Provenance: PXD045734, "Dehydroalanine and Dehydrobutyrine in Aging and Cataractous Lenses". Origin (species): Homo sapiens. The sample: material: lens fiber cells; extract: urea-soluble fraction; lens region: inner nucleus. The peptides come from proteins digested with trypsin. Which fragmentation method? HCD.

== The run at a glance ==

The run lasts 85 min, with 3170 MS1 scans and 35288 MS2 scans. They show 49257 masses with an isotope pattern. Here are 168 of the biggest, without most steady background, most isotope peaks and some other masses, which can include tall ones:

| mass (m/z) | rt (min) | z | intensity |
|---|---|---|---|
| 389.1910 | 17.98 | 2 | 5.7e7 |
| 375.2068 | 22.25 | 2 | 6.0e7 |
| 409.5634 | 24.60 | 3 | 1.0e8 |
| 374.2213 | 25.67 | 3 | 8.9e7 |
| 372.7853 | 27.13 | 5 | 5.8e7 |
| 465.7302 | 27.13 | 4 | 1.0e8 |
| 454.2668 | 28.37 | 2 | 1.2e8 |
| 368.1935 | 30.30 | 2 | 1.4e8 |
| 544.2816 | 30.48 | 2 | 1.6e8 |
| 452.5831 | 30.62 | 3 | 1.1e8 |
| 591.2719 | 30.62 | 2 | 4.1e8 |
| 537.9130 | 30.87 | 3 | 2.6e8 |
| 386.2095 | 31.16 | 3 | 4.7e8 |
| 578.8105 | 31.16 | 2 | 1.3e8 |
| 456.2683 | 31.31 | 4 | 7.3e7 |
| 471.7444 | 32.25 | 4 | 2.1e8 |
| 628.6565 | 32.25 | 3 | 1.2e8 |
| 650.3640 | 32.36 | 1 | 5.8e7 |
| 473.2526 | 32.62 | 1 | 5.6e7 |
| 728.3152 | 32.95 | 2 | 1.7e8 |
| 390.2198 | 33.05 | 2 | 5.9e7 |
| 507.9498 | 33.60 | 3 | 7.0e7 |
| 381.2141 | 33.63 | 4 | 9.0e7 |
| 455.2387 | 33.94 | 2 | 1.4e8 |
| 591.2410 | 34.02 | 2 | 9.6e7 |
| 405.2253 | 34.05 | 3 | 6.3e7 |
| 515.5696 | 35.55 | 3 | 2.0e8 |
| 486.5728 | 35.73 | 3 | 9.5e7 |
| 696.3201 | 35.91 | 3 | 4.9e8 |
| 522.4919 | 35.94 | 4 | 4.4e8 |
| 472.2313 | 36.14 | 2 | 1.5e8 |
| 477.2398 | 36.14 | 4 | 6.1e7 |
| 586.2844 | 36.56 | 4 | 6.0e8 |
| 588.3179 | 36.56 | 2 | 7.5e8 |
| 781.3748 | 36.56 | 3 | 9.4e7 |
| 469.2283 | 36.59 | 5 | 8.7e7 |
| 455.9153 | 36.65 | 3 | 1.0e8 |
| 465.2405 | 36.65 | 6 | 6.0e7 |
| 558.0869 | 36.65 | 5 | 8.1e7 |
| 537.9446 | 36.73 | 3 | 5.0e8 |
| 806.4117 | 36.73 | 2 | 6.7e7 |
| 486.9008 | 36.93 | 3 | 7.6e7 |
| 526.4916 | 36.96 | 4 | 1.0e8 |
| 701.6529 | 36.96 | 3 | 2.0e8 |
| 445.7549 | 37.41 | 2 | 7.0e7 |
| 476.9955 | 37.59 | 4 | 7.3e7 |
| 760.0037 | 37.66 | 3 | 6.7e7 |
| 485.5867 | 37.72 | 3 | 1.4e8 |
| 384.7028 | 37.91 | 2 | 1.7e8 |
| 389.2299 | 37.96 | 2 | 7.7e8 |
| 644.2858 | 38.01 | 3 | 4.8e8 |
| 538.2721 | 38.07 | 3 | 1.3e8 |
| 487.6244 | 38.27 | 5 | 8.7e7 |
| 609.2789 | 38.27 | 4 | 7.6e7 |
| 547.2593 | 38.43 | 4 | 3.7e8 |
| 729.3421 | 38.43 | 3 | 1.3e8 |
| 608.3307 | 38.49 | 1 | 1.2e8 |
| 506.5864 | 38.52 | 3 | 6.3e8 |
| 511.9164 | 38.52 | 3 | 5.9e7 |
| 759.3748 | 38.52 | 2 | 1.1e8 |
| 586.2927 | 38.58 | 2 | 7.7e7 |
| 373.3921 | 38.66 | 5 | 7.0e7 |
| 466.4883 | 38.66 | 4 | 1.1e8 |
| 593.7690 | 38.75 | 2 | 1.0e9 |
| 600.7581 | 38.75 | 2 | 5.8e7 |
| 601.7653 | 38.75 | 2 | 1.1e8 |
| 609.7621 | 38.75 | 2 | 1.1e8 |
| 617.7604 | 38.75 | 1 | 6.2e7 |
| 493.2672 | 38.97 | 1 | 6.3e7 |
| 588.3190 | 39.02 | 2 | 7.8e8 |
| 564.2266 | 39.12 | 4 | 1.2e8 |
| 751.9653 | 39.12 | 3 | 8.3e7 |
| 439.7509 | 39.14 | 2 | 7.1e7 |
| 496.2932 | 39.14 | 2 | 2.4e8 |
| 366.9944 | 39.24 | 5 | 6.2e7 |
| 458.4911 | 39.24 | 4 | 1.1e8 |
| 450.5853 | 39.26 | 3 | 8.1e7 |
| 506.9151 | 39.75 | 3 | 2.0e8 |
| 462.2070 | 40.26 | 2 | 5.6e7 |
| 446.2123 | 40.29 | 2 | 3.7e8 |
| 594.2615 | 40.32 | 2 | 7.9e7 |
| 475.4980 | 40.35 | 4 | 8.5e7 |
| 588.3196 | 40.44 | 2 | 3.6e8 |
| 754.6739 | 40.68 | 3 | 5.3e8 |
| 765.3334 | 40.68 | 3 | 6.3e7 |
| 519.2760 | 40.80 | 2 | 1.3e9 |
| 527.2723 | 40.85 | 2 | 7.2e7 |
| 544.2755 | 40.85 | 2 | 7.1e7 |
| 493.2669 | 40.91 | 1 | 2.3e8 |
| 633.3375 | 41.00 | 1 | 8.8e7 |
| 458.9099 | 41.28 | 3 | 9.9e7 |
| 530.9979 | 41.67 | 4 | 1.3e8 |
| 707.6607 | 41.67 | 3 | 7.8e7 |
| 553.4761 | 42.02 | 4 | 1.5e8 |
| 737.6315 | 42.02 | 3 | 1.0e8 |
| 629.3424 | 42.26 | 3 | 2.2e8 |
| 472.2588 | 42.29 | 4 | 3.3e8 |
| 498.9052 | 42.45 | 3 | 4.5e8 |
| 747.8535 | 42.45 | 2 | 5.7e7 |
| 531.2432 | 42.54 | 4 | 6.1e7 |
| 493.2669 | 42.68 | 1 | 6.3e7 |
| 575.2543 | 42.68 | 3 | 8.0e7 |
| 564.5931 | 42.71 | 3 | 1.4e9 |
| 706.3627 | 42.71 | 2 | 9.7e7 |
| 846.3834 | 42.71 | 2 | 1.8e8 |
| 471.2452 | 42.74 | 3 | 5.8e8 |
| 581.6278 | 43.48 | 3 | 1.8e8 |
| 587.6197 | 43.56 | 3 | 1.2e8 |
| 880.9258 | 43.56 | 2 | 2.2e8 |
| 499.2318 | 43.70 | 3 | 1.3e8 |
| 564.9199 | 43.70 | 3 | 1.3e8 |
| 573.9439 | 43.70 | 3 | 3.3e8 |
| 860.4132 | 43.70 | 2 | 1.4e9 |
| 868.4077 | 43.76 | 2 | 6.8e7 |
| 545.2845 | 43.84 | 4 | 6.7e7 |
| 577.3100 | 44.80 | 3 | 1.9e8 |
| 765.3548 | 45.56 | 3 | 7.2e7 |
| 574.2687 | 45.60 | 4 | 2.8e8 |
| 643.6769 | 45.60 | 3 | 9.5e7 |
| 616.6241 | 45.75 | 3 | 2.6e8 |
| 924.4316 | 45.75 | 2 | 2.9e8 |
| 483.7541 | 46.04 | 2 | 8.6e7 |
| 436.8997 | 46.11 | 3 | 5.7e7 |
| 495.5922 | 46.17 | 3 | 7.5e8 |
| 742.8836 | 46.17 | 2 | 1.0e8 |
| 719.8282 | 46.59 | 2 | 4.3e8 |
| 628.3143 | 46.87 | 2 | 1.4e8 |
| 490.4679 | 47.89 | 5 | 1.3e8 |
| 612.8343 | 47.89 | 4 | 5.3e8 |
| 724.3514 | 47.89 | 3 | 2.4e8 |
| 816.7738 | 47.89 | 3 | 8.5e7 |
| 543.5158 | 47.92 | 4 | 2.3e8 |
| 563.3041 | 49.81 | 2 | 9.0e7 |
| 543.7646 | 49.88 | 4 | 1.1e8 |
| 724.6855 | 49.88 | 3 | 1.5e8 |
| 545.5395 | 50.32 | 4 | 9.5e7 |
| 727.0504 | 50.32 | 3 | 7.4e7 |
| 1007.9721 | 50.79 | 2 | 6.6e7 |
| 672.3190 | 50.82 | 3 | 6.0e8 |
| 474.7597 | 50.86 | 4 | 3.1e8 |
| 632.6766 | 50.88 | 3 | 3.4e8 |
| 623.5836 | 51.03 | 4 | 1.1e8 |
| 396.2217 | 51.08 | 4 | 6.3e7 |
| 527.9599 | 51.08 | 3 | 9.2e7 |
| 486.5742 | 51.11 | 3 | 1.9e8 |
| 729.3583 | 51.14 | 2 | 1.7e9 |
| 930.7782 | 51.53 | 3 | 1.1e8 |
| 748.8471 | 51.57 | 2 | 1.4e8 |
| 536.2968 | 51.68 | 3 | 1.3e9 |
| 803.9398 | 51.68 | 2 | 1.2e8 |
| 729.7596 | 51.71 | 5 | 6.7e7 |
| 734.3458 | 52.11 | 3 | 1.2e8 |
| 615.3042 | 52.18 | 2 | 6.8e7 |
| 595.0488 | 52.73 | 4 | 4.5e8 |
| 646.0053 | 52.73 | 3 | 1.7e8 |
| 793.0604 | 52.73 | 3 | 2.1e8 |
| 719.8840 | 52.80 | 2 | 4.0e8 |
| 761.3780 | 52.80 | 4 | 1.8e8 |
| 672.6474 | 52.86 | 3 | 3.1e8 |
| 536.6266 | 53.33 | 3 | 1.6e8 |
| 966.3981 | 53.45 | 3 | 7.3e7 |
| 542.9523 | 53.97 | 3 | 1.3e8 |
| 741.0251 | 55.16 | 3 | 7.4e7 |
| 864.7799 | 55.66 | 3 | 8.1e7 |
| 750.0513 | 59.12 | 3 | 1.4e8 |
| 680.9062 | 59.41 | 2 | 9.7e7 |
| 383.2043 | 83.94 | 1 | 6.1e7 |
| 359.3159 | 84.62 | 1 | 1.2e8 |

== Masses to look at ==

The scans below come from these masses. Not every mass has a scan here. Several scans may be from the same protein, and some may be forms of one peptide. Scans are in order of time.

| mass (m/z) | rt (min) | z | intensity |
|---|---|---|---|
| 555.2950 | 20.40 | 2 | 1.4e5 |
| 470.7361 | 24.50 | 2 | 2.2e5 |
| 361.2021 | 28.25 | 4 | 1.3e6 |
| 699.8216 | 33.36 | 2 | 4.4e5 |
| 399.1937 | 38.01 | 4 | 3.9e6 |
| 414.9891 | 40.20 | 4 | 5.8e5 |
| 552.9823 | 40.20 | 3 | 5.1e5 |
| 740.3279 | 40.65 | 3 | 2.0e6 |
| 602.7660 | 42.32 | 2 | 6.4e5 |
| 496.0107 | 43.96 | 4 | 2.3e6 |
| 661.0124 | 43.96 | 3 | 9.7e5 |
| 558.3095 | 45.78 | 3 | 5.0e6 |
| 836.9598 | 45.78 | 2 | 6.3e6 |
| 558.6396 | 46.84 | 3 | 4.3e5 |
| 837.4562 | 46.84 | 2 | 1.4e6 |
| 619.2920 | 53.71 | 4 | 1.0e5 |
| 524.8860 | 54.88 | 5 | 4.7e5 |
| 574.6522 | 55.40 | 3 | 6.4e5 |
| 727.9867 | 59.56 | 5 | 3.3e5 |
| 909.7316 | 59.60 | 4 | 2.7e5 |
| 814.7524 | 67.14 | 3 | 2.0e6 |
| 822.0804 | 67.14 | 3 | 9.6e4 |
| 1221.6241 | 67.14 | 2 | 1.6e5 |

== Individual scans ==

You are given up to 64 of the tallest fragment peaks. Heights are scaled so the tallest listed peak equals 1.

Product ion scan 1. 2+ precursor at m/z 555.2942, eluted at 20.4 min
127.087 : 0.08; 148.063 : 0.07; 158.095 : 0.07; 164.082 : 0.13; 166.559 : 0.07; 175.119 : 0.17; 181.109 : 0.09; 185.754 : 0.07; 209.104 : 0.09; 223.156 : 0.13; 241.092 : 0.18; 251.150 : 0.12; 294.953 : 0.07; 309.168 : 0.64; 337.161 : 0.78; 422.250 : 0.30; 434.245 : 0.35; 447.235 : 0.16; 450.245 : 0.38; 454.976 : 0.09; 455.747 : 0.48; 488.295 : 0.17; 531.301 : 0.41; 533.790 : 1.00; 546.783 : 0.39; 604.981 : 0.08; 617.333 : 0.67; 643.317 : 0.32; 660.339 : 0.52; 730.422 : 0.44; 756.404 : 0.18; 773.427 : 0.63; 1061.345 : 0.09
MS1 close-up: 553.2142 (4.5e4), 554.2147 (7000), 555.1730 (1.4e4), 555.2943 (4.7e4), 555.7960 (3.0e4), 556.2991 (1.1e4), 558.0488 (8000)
Identified fragments: nothing assigned
Best match: unidentified

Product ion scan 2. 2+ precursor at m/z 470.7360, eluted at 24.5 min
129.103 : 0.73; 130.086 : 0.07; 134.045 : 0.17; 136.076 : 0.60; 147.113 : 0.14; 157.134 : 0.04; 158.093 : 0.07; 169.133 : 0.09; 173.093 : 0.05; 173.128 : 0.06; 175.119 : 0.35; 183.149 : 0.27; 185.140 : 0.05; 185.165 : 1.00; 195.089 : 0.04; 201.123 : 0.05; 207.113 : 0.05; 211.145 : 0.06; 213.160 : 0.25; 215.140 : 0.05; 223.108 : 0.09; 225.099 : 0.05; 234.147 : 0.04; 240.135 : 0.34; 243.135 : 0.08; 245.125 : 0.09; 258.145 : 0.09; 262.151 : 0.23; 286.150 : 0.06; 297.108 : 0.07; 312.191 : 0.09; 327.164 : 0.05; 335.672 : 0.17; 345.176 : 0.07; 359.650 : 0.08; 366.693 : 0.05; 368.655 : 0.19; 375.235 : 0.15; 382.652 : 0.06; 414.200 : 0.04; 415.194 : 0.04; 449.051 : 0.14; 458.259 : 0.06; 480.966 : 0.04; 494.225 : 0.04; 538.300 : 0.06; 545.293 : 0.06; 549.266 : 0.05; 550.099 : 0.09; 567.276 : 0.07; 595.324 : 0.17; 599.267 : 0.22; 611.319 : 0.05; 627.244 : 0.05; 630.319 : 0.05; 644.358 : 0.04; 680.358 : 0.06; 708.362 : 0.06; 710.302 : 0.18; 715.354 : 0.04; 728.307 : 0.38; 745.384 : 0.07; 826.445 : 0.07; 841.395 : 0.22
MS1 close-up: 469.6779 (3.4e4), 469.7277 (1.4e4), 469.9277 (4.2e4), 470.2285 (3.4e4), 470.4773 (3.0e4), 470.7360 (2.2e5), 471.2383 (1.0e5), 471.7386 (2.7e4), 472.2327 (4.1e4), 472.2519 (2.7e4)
Identified fragments: {"134.05": "y(1) +D", "297.11": "y(2) +Y", "599.27": "y(5) +KSS", "728.31": "y(6) +E", "841.40": "y(7) +L", "213.16": "b(2) +VL", "644.36": "b(6)", "710.30": "y(6)-H2O", "185.17": "a(2)", "327.16": "internal EKS-H2O", "345.18": "internal EKS", "458.26": "internal LEKS", "136.08": "imm. Y"}
Best match: VLEKSSYD
Est. probability: 98%
Protein: Filensin (BFSP1, Q12934)

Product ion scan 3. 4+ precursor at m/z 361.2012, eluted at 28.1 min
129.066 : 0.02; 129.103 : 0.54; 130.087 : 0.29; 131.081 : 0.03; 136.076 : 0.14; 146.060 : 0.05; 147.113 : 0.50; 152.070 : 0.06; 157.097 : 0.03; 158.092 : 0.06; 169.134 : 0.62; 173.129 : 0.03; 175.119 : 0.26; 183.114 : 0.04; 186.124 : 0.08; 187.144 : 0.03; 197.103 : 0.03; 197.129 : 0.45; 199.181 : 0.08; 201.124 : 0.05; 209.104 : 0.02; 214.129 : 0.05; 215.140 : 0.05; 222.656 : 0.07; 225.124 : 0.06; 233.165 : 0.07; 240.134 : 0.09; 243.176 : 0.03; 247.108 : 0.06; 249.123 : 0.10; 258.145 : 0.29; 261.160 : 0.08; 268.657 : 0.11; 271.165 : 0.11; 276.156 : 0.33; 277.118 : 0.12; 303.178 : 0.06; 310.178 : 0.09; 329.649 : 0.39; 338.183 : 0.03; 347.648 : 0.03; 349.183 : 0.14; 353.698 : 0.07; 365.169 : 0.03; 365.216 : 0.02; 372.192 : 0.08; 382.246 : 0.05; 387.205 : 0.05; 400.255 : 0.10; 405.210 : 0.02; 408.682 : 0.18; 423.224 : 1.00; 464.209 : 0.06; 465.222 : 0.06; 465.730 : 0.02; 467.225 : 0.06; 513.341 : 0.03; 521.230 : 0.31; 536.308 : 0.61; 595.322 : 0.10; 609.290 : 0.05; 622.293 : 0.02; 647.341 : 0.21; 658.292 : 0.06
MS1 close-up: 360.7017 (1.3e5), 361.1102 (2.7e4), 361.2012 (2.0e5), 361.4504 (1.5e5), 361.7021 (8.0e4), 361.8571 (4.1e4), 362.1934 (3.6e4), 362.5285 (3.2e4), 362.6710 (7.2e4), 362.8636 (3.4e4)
Identified fragments: {"175.12": "y(1) +R", "349.18": "y(3) +SS", "464.21": "y(4) +N[+0.9840]", "521.23": "y(5) +G", "658.29": "y(6) +H", "329.65": "y(6)^2", "365.17": "y(7)^2 +A", "408.68": "y(8)^2 +S", "465.22": "y(9)^2 +I", "186.12": "b(2) +GK", "400.26": "b(4) +TI", "513.34": "b(5) +L", "423.22": "b(13)^3", "158.09": "y(1)-NH3", "382.25": "b(4)-H2O"}
Best match: GKTILISAHGN[+0.9840]SSR
Est. probability: 99%
Protein: Bisphosphoglycerate mutase (BPGM, P07738)

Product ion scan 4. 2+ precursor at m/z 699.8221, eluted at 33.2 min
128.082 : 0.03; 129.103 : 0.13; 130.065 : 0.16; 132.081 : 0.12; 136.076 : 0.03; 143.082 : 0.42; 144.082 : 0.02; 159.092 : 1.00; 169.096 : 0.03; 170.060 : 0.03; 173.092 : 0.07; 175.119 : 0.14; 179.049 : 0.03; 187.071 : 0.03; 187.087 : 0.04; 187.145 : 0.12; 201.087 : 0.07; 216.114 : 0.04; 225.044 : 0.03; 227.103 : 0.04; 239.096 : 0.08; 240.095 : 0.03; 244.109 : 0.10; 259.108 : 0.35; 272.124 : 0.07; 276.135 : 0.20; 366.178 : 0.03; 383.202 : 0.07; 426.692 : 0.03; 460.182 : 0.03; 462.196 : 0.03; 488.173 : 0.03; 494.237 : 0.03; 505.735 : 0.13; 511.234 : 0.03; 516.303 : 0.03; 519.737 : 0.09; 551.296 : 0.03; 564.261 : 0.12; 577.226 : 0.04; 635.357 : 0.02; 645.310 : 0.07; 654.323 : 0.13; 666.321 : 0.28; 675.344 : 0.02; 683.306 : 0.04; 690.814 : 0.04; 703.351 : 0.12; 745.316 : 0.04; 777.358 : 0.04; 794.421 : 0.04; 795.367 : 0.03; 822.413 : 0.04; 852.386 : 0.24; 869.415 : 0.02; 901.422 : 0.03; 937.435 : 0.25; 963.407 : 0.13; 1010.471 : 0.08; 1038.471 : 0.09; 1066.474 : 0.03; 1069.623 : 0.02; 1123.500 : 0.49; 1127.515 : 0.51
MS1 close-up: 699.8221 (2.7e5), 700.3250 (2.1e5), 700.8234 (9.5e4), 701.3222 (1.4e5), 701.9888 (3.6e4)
Identified fragments: {"276.14": "y(2) +WA", "462.20": "y(4) +EG", "577.23": "y(5) +D", "745.32": "y(7) +PA", "901.42": "y(8) +R", "1127.52": "y(10) +PE", "564.26": "y(10)^2", "143.08": "b(2) +AA", "272.12": "b(3) +E", "654.32": "b(6) +PER", "822.41": "b(8) +PA", "937.44": "b(9) +D", "1066.47": "b(10) +E", "1123.50": "b(11) +G", "794.42": "a(8)", "690.81": "parent-H2O^2", "169.10": "internal PA", "173.09": "internal AE-CO", "187.07": "internal AD", "201.09": "internal AE", "216.11": "internal GW-CO", "227.10": "internal EP", "244.11": "internal GW", "383.20": "internal PER", "551.30": "internal PERPA", "666.32": "internal PERPAD", "159.09": "imm. W"}
Best match: AAEPERPADEGWA
Est. probability: 99%
Protein: Filensin (BFSP1, Q12934)

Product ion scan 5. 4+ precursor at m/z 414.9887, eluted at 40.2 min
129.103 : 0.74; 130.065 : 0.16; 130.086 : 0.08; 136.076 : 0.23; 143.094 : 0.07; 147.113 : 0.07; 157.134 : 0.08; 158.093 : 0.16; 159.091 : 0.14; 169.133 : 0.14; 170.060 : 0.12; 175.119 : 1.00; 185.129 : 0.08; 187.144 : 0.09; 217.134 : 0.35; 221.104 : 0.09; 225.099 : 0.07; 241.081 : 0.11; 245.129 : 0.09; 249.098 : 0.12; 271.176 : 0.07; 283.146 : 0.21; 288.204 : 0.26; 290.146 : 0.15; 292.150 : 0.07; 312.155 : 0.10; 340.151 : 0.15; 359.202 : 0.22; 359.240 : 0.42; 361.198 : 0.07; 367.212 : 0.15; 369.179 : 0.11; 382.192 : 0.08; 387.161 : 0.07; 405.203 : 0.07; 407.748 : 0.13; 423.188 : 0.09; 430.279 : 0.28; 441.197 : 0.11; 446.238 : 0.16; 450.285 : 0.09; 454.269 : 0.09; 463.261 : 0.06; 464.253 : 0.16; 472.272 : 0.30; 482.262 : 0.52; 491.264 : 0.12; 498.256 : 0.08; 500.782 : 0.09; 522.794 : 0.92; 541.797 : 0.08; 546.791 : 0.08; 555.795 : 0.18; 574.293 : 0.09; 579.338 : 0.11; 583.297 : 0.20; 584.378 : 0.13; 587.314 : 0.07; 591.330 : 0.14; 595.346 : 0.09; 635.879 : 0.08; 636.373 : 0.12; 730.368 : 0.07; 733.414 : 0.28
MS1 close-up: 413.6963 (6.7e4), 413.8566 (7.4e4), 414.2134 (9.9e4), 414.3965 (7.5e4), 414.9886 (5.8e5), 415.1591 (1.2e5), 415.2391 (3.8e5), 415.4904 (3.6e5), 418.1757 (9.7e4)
Identified fragments: {"175.12": "y(1) +R", "288.20": "y(2) +L", "359.24": "y(3) +A", "430.28": "y(4) +A", "407.75": "y(7)^2 +REV", "472.27": "y(8)^2 +E", "522.79": "y(9)^2 +T", "579.34": "y(10)^2 +L", "635.88": "y(11)^2 +L", "158.09": "y(1)-NH3", "271.18": "y(2)-NH3", "463.26": "y(8)-H2O^2", "241.08": "b(2)-H2O", "369.18": "b(3)-H2O", "482.26": "b(4)-H2O", "595.35": "b(5)-H2O", "555.80": "b(9)-H2O^2", "157.13": "internal AL-CO", "185.13": "internal AL"}
Best match: EEKLLTEREVAALR
Est. probability: 99%
Protein: Filensin (BFSP1, Q12934)

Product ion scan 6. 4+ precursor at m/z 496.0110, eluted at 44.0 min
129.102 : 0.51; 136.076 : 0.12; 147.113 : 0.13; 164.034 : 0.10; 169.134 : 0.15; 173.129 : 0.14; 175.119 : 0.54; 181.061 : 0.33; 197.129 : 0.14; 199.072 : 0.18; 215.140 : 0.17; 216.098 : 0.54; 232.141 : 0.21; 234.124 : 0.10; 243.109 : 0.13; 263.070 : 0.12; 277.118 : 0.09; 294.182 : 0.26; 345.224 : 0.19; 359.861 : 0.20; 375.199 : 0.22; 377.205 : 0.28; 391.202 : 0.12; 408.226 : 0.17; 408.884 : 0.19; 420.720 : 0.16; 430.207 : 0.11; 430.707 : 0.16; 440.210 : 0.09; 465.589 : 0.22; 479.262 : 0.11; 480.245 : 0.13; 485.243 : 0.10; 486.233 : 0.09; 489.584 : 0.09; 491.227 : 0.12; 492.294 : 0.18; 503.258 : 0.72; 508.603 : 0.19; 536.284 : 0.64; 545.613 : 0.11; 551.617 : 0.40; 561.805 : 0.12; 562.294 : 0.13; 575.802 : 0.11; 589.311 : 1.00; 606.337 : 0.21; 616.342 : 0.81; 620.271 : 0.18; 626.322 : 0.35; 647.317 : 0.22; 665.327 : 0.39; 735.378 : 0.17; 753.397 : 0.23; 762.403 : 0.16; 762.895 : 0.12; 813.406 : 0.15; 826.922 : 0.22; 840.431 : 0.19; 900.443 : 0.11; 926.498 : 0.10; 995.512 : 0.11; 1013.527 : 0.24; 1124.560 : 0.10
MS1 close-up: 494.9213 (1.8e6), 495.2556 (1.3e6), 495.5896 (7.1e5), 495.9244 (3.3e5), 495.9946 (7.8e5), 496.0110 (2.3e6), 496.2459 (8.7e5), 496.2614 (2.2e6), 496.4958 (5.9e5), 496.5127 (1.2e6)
Identified fragments: {"175.12": "y(1) +R", "375.20": "y(3) +AQ[+0.9840]", "503.26": "y(4) +Q", "616.34": "y(5) +L", "753.40": "y(6) +H", "377.21": "y(6)^2", "840.43": "y(7) +S", "420.72": "y(7)^2", "465.59": "y(12)^3", "762.40": "y(13)^2 +E", "508.60": "y(13)^3", "826.92": "y(14)^2 +E", "551.62": "y(14)^3", "589.31": "y(15)^3 +L", "216.10": "b(2) +SQ", "486.23": "y(4)-NH3", "199.07": "b(2)-NH3", "440.21": "b(4)-H2O", "1124.56": "b(10)-NH3", "562.29": "b(10)-H2O^2"}
Best match: SQLEEGREVLSHLQAQ[+0.9840]R
Est. probability: 95%
Protein: Filensin (BFSP1, Q12934)

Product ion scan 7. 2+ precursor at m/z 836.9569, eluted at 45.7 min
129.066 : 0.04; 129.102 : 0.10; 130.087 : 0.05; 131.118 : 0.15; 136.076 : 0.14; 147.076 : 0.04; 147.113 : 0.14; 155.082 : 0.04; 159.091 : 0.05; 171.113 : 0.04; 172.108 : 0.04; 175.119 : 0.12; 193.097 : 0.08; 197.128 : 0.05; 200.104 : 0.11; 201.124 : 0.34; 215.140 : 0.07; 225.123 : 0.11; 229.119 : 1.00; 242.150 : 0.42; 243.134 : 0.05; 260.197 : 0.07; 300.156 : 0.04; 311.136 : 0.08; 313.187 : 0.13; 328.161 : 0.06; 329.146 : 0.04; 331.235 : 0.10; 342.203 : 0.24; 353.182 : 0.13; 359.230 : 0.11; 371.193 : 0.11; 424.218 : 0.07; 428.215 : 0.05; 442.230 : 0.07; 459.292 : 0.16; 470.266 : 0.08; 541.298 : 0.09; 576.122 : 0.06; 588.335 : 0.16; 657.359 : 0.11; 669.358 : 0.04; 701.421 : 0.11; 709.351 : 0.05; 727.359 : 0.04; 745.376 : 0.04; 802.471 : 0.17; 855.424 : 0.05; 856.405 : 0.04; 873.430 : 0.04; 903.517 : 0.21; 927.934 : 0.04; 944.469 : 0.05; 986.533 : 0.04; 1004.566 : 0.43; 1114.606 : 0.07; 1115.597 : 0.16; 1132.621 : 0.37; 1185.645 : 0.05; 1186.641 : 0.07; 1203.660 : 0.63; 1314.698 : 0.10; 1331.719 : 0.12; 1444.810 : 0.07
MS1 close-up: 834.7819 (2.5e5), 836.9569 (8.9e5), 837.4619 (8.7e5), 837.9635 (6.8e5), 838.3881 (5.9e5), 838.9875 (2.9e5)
Identified fragments: {"147.11": "y(1) +K", "260.20": "y(2) +I", "331.24": "y(3) +A", "459.29": "y(4) +Q", "588.34": "y(5) +E", "701.42": "y(6) +L", "802.47": "y(7) +T", "903.52": "y(8) +T", "1004.57": "y(9) +T", "1132.62": "y(10) +Q", "1203.66": "y(11) +A", "1331.72": "y(12) +Q", "1444.81": "y(13) +L", "229.12": "b(2) +VE", "342.20": "b(3) +L", "470.27": "b(4) +Q", "541.30": "b(5) +A", "669.36": "b(6) +Q", "129.10": "y(1)-H2O", "130.09": "y(1)-NH3", "1114.61": "y(10)-H2O", "1115.60": "y(10)-NH3", "1185.65": "y(11)-H2O", "1186.64": "y(11)-NH3", "1314.70": "y(12)-NH3", "657.36": "y(12)-H2O^2", "201.12": "a(2)", "172.11": "internal QA-CO", "197.13": "internal TL-H2O", "200.10": "internal QA", "215.14": "internal TL", "225.12": "internal EL-H2O", "242.15": "internal LQ", "243.13": "internal EL", "311.14": "internal EQA-H2O", "313.19": "internal LQA", "328.16": "internal QAQ", "329.15": "internal EQA", "353.18": "internal ELQ-H2O", "371.19": "internal ELQ", "442.23": "internal ELQA"}
Best match: VELQAQTTTLEQAIK
Est. probability: 90%
Protein: Filensin (BFSP1, Q12934)

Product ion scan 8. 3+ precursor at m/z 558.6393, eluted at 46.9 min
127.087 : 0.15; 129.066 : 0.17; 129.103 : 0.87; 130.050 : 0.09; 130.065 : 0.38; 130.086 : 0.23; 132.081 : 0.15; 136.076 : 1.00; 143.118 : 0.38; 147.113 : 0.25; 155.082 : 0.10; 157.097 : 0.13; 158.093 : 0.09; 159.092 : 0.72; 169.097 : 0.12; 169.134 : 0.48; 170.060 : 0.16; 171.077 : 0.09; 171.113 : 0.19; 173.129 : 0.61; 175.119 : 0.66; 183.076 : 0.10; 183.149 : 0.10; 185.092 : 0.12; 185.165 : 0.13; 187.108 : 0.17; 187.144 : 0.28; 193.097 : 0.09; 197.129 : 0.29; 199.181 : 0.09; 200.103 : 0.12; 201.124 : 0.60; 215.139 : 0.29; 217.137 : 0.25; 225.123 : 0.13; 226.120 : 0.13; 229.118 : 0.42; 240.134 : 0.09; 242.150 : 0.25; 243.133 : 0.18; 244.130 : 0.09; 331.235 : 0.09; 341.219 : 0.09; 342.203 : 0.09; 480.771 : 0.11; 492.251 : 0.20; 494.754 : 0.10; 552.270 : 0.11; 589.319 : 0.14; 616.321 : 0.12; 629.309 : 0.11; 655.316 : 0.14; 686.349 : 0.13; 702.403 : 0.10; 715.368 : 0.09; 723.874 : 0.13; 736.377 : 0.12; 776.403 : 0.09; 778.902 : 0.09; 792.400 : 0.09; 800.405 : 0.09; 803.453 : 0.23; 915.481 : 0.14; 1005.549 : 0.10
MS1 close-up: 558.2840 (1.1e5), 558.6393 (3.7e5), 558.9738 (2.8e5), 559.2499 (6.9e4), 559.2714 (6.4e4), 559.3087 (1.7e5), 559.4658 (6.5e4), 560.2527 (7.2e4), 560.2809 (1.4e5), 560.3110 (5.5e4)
Against scan 7, the neutral mass is about 1.00 Da heavier. The peaks in common include that scan's b(2), b(3), y(1) and y(3). Moved by the same mass: scan 7's y(5) to 589.32, y(6) to 702.40, y(7) to 803.45, y(9) to 1005.55.
Identified fragments: {"147.11": "y(1) +K", "331.24": "y(3) +AI", "589.32": "y(5) +EQ[+0.9840]", "702.40": "y(6) +L", "803.45": "y(7) +T", "1005.55": "y(9) +TT", "229.12": "b(2) +VE", "342.20": "b(3) +L", "129.10": "y(1)-H2O", "130.09": "y(1)-NH3", "201.12": "a(2)"}
Best match: VELQAQTTTLEQ[+0.9840]AIK
Est. probability: 98%
Protein: Filensin (BFSP1, Q12934)

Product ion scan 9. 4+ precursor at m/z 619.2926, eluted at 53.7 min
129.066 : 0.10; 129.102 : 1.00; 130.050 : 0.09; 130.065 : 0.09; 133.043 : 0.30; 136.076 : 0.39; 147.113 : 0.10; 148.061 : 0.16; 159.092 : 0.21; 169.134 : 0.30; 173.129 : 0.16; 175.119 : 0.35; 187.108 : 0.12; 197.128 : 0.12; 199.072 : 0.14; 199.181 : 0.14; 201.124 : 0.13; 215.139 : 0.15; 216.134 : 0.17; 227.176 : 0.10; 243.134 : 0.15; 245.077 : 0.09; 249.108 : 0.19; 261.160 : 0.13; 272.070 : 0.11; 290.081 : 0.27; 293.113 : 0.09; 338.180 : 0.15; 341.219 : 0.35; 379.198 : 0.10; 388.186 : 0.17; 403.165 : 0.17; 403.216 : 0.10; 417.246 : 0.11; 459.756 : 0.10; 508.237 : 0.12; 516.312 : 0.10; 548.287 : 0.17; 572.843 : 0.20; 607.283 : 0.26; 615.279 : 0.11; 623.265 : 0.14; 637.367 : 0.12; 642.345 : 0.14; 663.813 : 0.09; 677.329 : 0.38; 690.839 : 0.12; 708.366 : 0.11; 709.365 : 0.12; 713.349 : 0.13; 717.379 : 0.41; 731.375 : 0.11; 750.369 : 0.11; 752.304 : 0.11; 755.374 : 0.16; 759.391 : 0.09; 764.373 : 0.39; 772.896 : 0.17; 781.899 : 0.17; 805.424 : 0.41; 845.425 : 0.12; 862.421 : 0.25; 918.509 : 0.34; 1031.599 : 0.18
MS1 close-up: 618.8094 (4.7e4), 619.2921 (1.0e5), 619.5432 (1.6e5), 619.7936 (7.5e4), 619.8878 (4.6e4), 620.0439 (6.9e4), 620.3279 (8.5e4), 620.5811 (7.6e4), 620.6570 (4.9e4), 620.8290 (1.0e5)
Identified fragments: {"175.12": "y(1) +R", "417.25": "y(3) +LE", "548.29": "y(4) +M", "677.33": "y(5) +E", "805.42": "y(6) +K", "403.22": "y(6)^2", "918.51": "y(7) +L", "459.76": "y(7)^2", "1031.60": "y(8) +L", "572.84": "y(9)^2 +L", "637.37": "y(10)^2 +Q[+0.9840]", "717.38": "y(11)^2 +C[+57.0215]", "781.90": "y(12)^2 +E", "216.13": "b(2) +SK", "379.20": "b(3) +Y", "508.24": "b(4) +E", "623.27": "b(5) +N[+0.9840]", "752.30": "b(6) +E", "772.90": "y(12)-H2O^2", "403.17": "internal C[+57.0215]Q[+0.9840]L", "133.04": "imm. C(cam)", "136.08": "imm. Y"}
Best match: SKYEN[+0.9840]EC[+57.0215]EC[+57.0215]Q[+0.9840]LLLKEMLER
Est. probability: 90%
Next best: SKYENEC[+57.0215]EC[+57.0215]Q[+0.9840]LLLKEMLER via the M+1 peak 10%
Protein: Filensin (BFSP1, Q12934)

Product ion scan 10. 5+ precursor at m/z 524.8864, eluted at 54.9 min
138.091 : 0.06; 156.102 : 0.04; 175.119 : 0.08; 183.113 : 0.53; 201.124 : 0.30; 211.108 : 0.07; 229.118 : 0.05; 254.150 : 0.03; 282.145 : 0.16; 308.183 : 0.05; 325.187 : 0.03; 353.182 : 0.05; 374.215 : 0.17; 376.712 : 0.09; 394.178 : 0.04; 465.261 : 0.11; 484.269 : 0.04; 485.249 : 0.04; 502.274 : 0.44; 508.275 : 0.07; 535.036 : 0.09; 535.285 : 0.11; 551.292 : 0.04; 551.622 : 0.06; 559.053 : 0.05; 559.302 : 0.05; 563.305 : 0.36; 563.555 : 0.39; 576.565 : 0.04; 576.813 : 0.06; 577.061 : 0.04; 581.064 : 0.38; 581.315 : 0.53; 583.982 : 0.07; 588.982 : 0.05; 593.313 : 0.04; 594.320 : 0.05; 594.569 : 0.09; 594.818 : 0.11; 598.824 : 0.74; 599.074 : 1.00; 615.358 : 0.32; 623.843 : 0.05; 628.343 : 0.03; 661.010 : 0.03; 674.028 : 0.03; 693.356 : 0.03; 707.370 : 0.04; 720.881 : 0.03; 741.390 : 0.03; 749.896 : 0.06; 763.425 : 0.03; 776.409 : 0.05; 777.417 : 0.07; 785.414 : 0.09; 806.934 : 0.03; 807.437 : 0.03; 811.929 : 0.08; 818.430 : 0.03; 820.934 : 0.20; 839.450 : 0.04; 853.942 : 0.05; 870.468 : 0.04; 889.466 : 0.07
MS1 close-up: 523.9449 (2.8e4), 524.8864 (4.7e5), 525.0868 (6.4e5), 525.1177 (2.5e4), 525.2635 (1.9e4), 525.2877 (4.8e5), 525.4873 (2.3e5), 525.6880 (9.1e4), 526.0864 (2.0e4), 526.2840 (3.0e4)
Identified fragments: {"175.12": "y(1) +R", "374.22": "y(3) +AQ", "502.27": "y(4) +Q", "615.36": "y(5) +L", "308.18": "y(5)^2", "376.71": "y(6)^2 +H", "839.45": "y(7) +S", "465.26": "y(12)^3", "508.28": "y(13)^3 +E", "551.29": "y(14)^3 +E", "588.98": "y(15)^3 +L", "229.12": "b(2) +EV", "594.32": "b(16)^3", "485.25": "y(4)-NH3", "211.11": "b(2)-H2O", "282.15": "b(3)-H2O", "353.18": "b(4)-H2O", "201.12": "a(2)", "551.62": "y(14)^3 isotope"}
Best match: EVAALRSQLEEGREVLSHLQAQR via the M+1 peak
Est. probability: 85%
Next best: EVAALRSQ[+0.9840]LEEGREVLSHLQAQR 15%
Protein: Filensin (BFSP1, Q12934)

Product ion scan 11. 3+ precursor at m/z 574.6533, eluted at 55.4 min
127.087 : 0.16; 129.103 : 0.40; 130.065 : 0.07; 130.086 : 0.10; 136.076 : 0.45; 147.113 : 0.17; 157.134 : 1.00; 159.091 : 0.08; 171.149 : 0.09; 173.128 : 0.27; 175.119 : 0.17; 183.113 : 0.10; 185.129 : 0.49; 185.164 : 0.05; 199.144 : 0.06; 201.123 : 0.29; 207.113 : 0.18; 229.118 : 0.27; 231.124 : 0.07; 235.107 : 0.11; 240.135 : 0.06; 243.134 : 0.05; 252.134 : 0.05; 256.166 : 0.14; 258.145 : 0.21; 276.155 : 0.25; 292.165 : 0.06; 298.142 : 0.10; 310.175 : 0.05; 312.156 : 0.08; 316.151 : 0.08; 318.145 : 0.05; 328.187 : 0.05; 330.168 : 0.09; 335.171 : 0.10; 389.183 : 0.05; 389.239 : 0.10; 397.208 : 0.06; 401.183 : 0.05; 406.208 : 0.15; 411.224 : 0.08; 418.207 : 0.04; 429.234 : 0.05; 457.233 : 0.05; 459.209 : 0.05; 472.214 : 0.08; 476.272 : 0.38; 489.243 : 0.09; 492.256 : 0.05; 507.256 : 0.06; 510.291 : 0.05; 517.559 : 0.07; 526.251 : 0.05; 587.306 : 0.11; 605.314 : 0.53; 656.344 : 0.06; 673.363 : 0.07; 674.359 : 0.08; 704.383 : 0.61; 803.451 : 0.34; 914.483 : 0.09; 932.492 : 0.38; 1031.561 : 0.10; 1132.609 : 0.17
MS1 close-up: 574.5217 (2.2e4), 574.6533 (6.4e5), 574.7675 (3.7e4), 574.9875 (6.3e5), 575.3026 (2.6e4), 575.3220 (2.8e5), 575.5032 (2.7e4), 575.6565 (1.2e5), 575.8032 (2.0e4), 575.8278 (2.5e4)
Identified fragments: nothing assigned
Best match: no reliable match

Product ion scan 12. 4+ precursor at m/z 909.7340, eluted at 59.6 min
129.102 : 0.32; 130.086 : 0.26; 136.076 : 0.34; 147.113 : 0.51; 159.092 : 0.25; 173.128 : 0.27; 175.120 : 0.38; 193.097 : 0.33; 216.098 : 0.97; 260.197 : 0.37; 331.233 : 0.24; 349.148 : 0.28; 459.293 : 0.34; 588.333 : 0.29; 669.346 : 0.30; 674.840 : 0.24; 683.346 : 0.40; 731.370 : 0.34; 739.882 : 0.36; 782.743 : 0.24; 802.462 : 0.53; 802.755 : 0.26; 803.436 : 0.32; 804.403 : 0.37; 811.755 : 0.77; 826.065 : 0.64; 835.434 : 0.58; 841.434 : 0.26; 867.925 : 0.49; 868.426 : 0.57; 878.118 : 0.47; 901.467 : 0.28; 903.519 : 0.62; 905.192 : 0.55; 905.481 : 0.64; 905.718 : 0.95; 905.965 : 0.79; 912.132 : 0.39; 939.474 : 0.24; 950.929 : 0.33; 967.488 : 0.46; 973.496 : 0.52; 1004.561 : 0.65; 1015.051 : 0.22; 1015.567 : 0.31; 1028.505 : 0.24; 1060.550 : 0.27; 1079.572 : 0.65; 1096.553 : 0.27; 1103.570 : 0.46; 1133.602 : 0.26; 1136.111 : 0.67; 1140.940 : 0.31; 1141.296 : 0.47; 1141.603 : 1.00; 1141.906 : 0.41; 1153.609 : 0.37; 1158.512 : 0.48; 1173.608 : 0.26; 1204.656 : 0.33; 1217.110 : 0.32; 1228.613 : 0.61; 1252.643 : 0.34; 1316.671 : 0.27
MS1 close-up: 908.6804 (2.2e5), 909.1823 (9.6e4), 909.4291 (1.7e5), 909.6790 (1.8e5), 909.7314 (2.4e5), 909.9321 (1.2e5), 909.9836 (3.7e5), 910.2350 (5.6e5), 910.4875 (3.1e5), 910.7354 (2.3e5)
Compared with scan 6, the neutral mass is about 1654.89 Da heavier. Recurring here: scan 6's b(2). Shifted by that mass, divided by the ion's charge: scan 6's y(6)^2 to 1204.66 (y(21)^2 here), y(15)^3 to 1140.94 (y(30)^3 here).
Identified fragments: {"147.11": "y(1) +K", "260.20": "y(2) +I", "331.23": "y(3) +A", "459.29": "y(4) +Q", "588.33": "y(5) +E", "802.46": "y(7) +TL", "903.52": "y(8) +T", "1004.56": "y(9) +T", "1015.05": "y(18)^2", "1079.57": "y(19)^2 +Q[+0.9840]", "1136.11": "y(20)^2 +L", "1204.66": "y(21)^2 +H", "803.44": "y(21)^3", "1140.94": "y(30)^3", "216.10": "b(2) +SQ", "1028.51": "b(9)", "1141.60": "b(10) +L", "1228.61": "b(11) +S", "683.35": "b(12)^2 +H", "739.88": "b(13)^2 +L", "804.40": "b(14)^2 +Q[+0.9840]", "1096.55": "b(19)^2", "731.37": "b(19)^3", "1217.11": "b(21)^2 +LQ", "811.76": "b(21)^3", "1252.64": "b(22)^2 +A", "835.43": "b(22)^3", "1316.67": "b(23)^2 +Q", "878.12": "b(23)^3", "129.10": "y(1)-H2O", "130.09": "y(1)-NH3", "674.84": "b(12)-NH3^2", "973.50": "b(17)-H2O^2", "905.48": "parent-NH3^4"}
Best match: SQLEEGREVLSHLQ[+0.9840]AQ[+0.9840]RVELQAQTTTLEQAIK
Est. probability: 90%
Next best: SQLEEGREVLSHLQ[+0.9840]AQRVELQ[+0.9840]AQTTTLEQAIK 5%
Protein: Filensin (BFSP1, Q12934)

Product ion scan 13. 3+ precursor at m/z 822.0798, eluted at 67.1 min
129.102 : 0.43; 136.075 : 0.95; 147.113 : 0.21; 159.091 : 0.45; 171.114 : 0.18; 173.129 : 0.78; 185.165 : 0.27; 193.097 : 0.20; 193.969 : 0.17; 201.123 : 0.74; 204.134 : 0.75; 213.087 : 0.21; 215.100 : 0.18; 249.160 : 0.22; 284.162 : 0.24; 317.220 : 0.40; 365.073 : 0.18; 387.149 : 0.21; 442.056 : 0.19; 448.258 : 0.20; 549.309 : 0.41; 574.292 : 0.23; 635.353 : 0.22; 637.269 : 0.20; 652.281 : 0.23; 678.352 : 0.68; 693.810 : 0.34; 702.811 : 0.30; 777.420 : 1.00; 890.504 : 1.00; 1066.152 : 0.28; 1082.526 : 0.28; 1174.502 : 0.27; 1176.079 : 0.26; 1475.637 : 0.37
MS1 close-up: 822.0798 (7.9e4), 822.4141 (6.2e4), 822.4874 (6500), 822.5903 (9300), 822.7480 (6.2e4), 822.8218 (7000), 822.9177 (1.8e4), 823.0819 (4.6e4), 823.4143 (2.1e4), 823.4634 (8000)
Identified fragments: {"147.11": "y(1) +K", "204.13": "y(2) +G", "317.22": "y(3) +I", "448.26": "y(4) +M", "549.31": "y(5) +T", "678.35": "y(6) +E", "777.42": "y(7) +V", "890.50": "y(8) +I", "1176.08": "y(21)^2", "201.12": "b(2) +IS", "1475.64": "b(13)", "129.10": "y(1)-H2O", "284.16": "b(3)-H2O", "173.13": "a(2)", "171.11": "internal AV", "136.08": "imm. Y"}
Best match: ISTESIQTYEETAVIVETMIGK, carrying a sodium ion in place of a proton (+21.982 Da) at an undetermined site
Est. probability: 90%
Protein: Filensin (BFSP1, Q12934)

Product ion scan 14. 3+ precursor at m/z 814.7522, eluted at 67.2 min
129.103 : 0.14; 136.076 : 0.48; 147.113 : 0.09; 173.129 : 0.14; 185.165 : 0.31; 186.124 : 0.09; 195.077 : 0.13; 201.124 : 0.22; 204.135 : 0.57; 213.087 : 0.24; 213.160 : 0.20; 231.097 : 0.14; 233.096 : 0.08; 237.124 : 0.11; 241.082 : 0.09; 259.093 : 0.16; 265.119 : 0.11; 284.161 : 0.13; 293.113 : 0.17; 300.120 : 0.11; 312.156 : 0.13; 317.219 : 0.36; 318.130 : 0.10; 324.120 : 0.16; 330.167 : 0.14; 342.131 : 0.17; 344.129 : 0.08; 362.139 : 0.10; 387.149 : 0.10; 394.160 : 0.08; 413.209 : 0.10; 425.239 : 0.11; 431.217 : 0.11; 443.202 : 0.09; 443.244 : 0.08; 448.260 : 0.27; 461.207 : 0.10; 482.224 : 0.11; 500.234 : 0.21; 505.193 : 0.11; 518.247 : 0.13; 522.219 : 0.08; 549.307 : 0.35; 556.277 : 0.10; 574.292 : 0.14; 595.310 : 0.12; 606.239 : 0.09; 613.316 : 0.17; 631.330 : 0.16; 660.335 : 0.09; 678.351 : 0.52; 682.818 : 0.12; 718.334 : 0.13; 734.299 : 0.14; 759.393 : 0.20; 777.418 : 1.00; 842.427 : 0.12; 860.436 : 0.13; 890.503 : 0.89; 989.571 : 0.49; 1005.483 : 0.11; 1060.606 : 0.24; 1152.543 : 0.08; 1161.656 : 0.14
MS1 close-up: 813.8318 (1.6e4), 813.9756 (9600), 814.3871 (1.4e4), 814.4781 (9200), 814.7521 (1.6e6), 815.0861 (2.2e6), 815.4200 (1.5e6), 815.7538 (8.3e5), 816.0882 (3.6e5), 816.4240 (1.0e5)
Relative to scan 13, this peptide measures about 21.98 Da lighter. Recurring here: that scan's y(1), y(2), y(3), y(4), y(5), y(6), y(7) and y(8).
Identified fragments: {"147.11": "y(1) +K", "204.14": "y(2) +G", "317.22": "y(3) +I", "448.26": "y(4) +M", "549.31": "y(5) +T", "678.35": "y(6) +E", "777.42": "y(7) +V", "890.50": "y(8) +I", "989.57": "y(9) +V", "1060.61": "y(10) +A", "1161.66": "y(11) +T", "842.43": "y(15)^2", "201.12": "b(2) +IS", "431.22": "b(4) +TE", "518.25": "b(5) +S", "631.33": "b(6) +I", "759.39": "b(7) +Q", "860.44": "b(8) +T", "1152.54": "b(10) +YE", "129.10": "y(1)-H2O", "186.12": "y(2)-H2O", "660.34": "y(6)-H2O", "284.16": "b(3)-H2O", "500.23": "b(5)-H2O", "613.32": "b(6)-H2O", "1005.48": "b(9)-H2O", "173.13": "a(2)", "185.17": "internal VI-CO", "213.09": "internal TE-H2O", "213.16": "internal VI", "231.10": "internal TE", "233.10": "internal TM", "237.12": "internal TY-CO", "241.08": "internal EE-H2O", "259.09": "internal EE", "265.12": "internal TY", "293.11": "internal YE", "300.12": "internal STE-H2O", "312.16": "internal ESI-H2O", "318.13": "internal STE", "330.17": "internal ESI", "344.13": "internal ETM-H2O", "362.14": "internal ETM", "394.16": "internal TYE", "461.21": "internal VETM", "522.22": "internal QTYE", "136.08": "imm. Y"}
Best match: ISTESIQTYEETAVIVETMIGK
Est. probability: 99%
Protein: Filensin (BFSP1, Q12934)

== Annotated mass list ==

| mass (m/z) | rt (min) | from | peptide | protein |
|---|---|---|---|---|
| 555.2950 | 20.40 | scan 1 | unknown | - |
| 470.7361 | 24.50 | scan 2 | VLEKSSYD | BFSP1 |
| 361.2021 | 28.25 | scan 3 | GKTILISAHGN[+0.9840]SSR | BPGM |
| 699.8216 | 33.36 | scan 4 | AAEPERPADEGWA | BFSP1 |
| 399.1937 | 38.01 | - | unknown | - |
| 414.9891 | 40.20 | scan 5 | EEKLLTEREVAALR | BFSP1 |
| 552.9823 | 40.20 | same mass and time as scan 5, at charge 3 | EEKLLTEREVAALR | BFSP1 |
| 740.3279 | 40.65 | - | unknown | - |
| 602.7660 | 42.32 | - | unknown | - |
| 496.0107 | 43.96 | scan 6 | SQLEEGREVLSHLQAQ[+0.9840]R | BFSP1 |
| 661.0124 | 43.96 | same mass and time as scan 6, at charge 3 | SQLEEGREVLSHLQAQ[+0.9840]R | BFSP1 |
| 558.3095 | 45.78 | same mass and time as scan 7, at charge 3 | VELQAQTTTLEQAIK | BFSP1 |
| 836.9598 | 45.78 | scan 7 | VELQAQTTTLEQAIK | BFSP1 |
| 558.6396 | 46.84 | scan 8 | VELQAQTTTLEQ[+0.9840]AIK | BFSP1 |
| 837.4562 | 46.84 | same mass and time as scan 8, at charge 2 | VELQAQTTTLEQ[+0.9840]AIK | BFSP1 |
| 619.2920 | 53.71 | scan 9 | SKYEN[+0.9840]EC[+57.0215]EC[+57.0215]Q[+0.9840]LLLKEMLER | BFSP1 |
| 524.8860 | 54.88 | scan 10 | EVAALRSQLEEGREVLSHLQAQR via the M+1 peak | BFSP1 |
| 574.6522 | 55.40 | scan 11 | unknown | - |
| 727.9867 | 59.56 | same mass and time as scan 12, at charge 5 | SQLEEGREVLSHLQ[+0.9840]AQ[+0.9840]RVELQAQTTTLEQAIK (site uncertain) | BFSP1 |
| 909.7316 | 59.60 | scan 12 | SQLEEGREVLSHLQ[+0.9840]AQ[+0.9840]RVELQAQTTTLEQAIK (site uncertain) | BFSP1 |
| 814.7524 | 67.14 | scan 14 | ISTESIQTYEETAVIVETMIGK | BFSP1 |
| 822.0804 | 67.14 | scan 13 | ISTESIQTYEETAVIVETMIGK with a sodium ion in place of a proton (+21.982 Da) (unlocalised) | BFSP1 |
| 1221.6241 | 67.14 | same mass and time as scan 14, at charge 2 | ISTESIQTYEETAVIVETMIGK | BFSP1 |

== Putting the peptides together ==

- Scans 2, 4, 5, 6, 7, 8, 9, 10, 12, 13 and 14: 9 peptides of Filensin (BFSP1, Q12934). These scans cover residues 24-36, 125-143, 209-254, 284-291 and 631-652 of its 665 residues.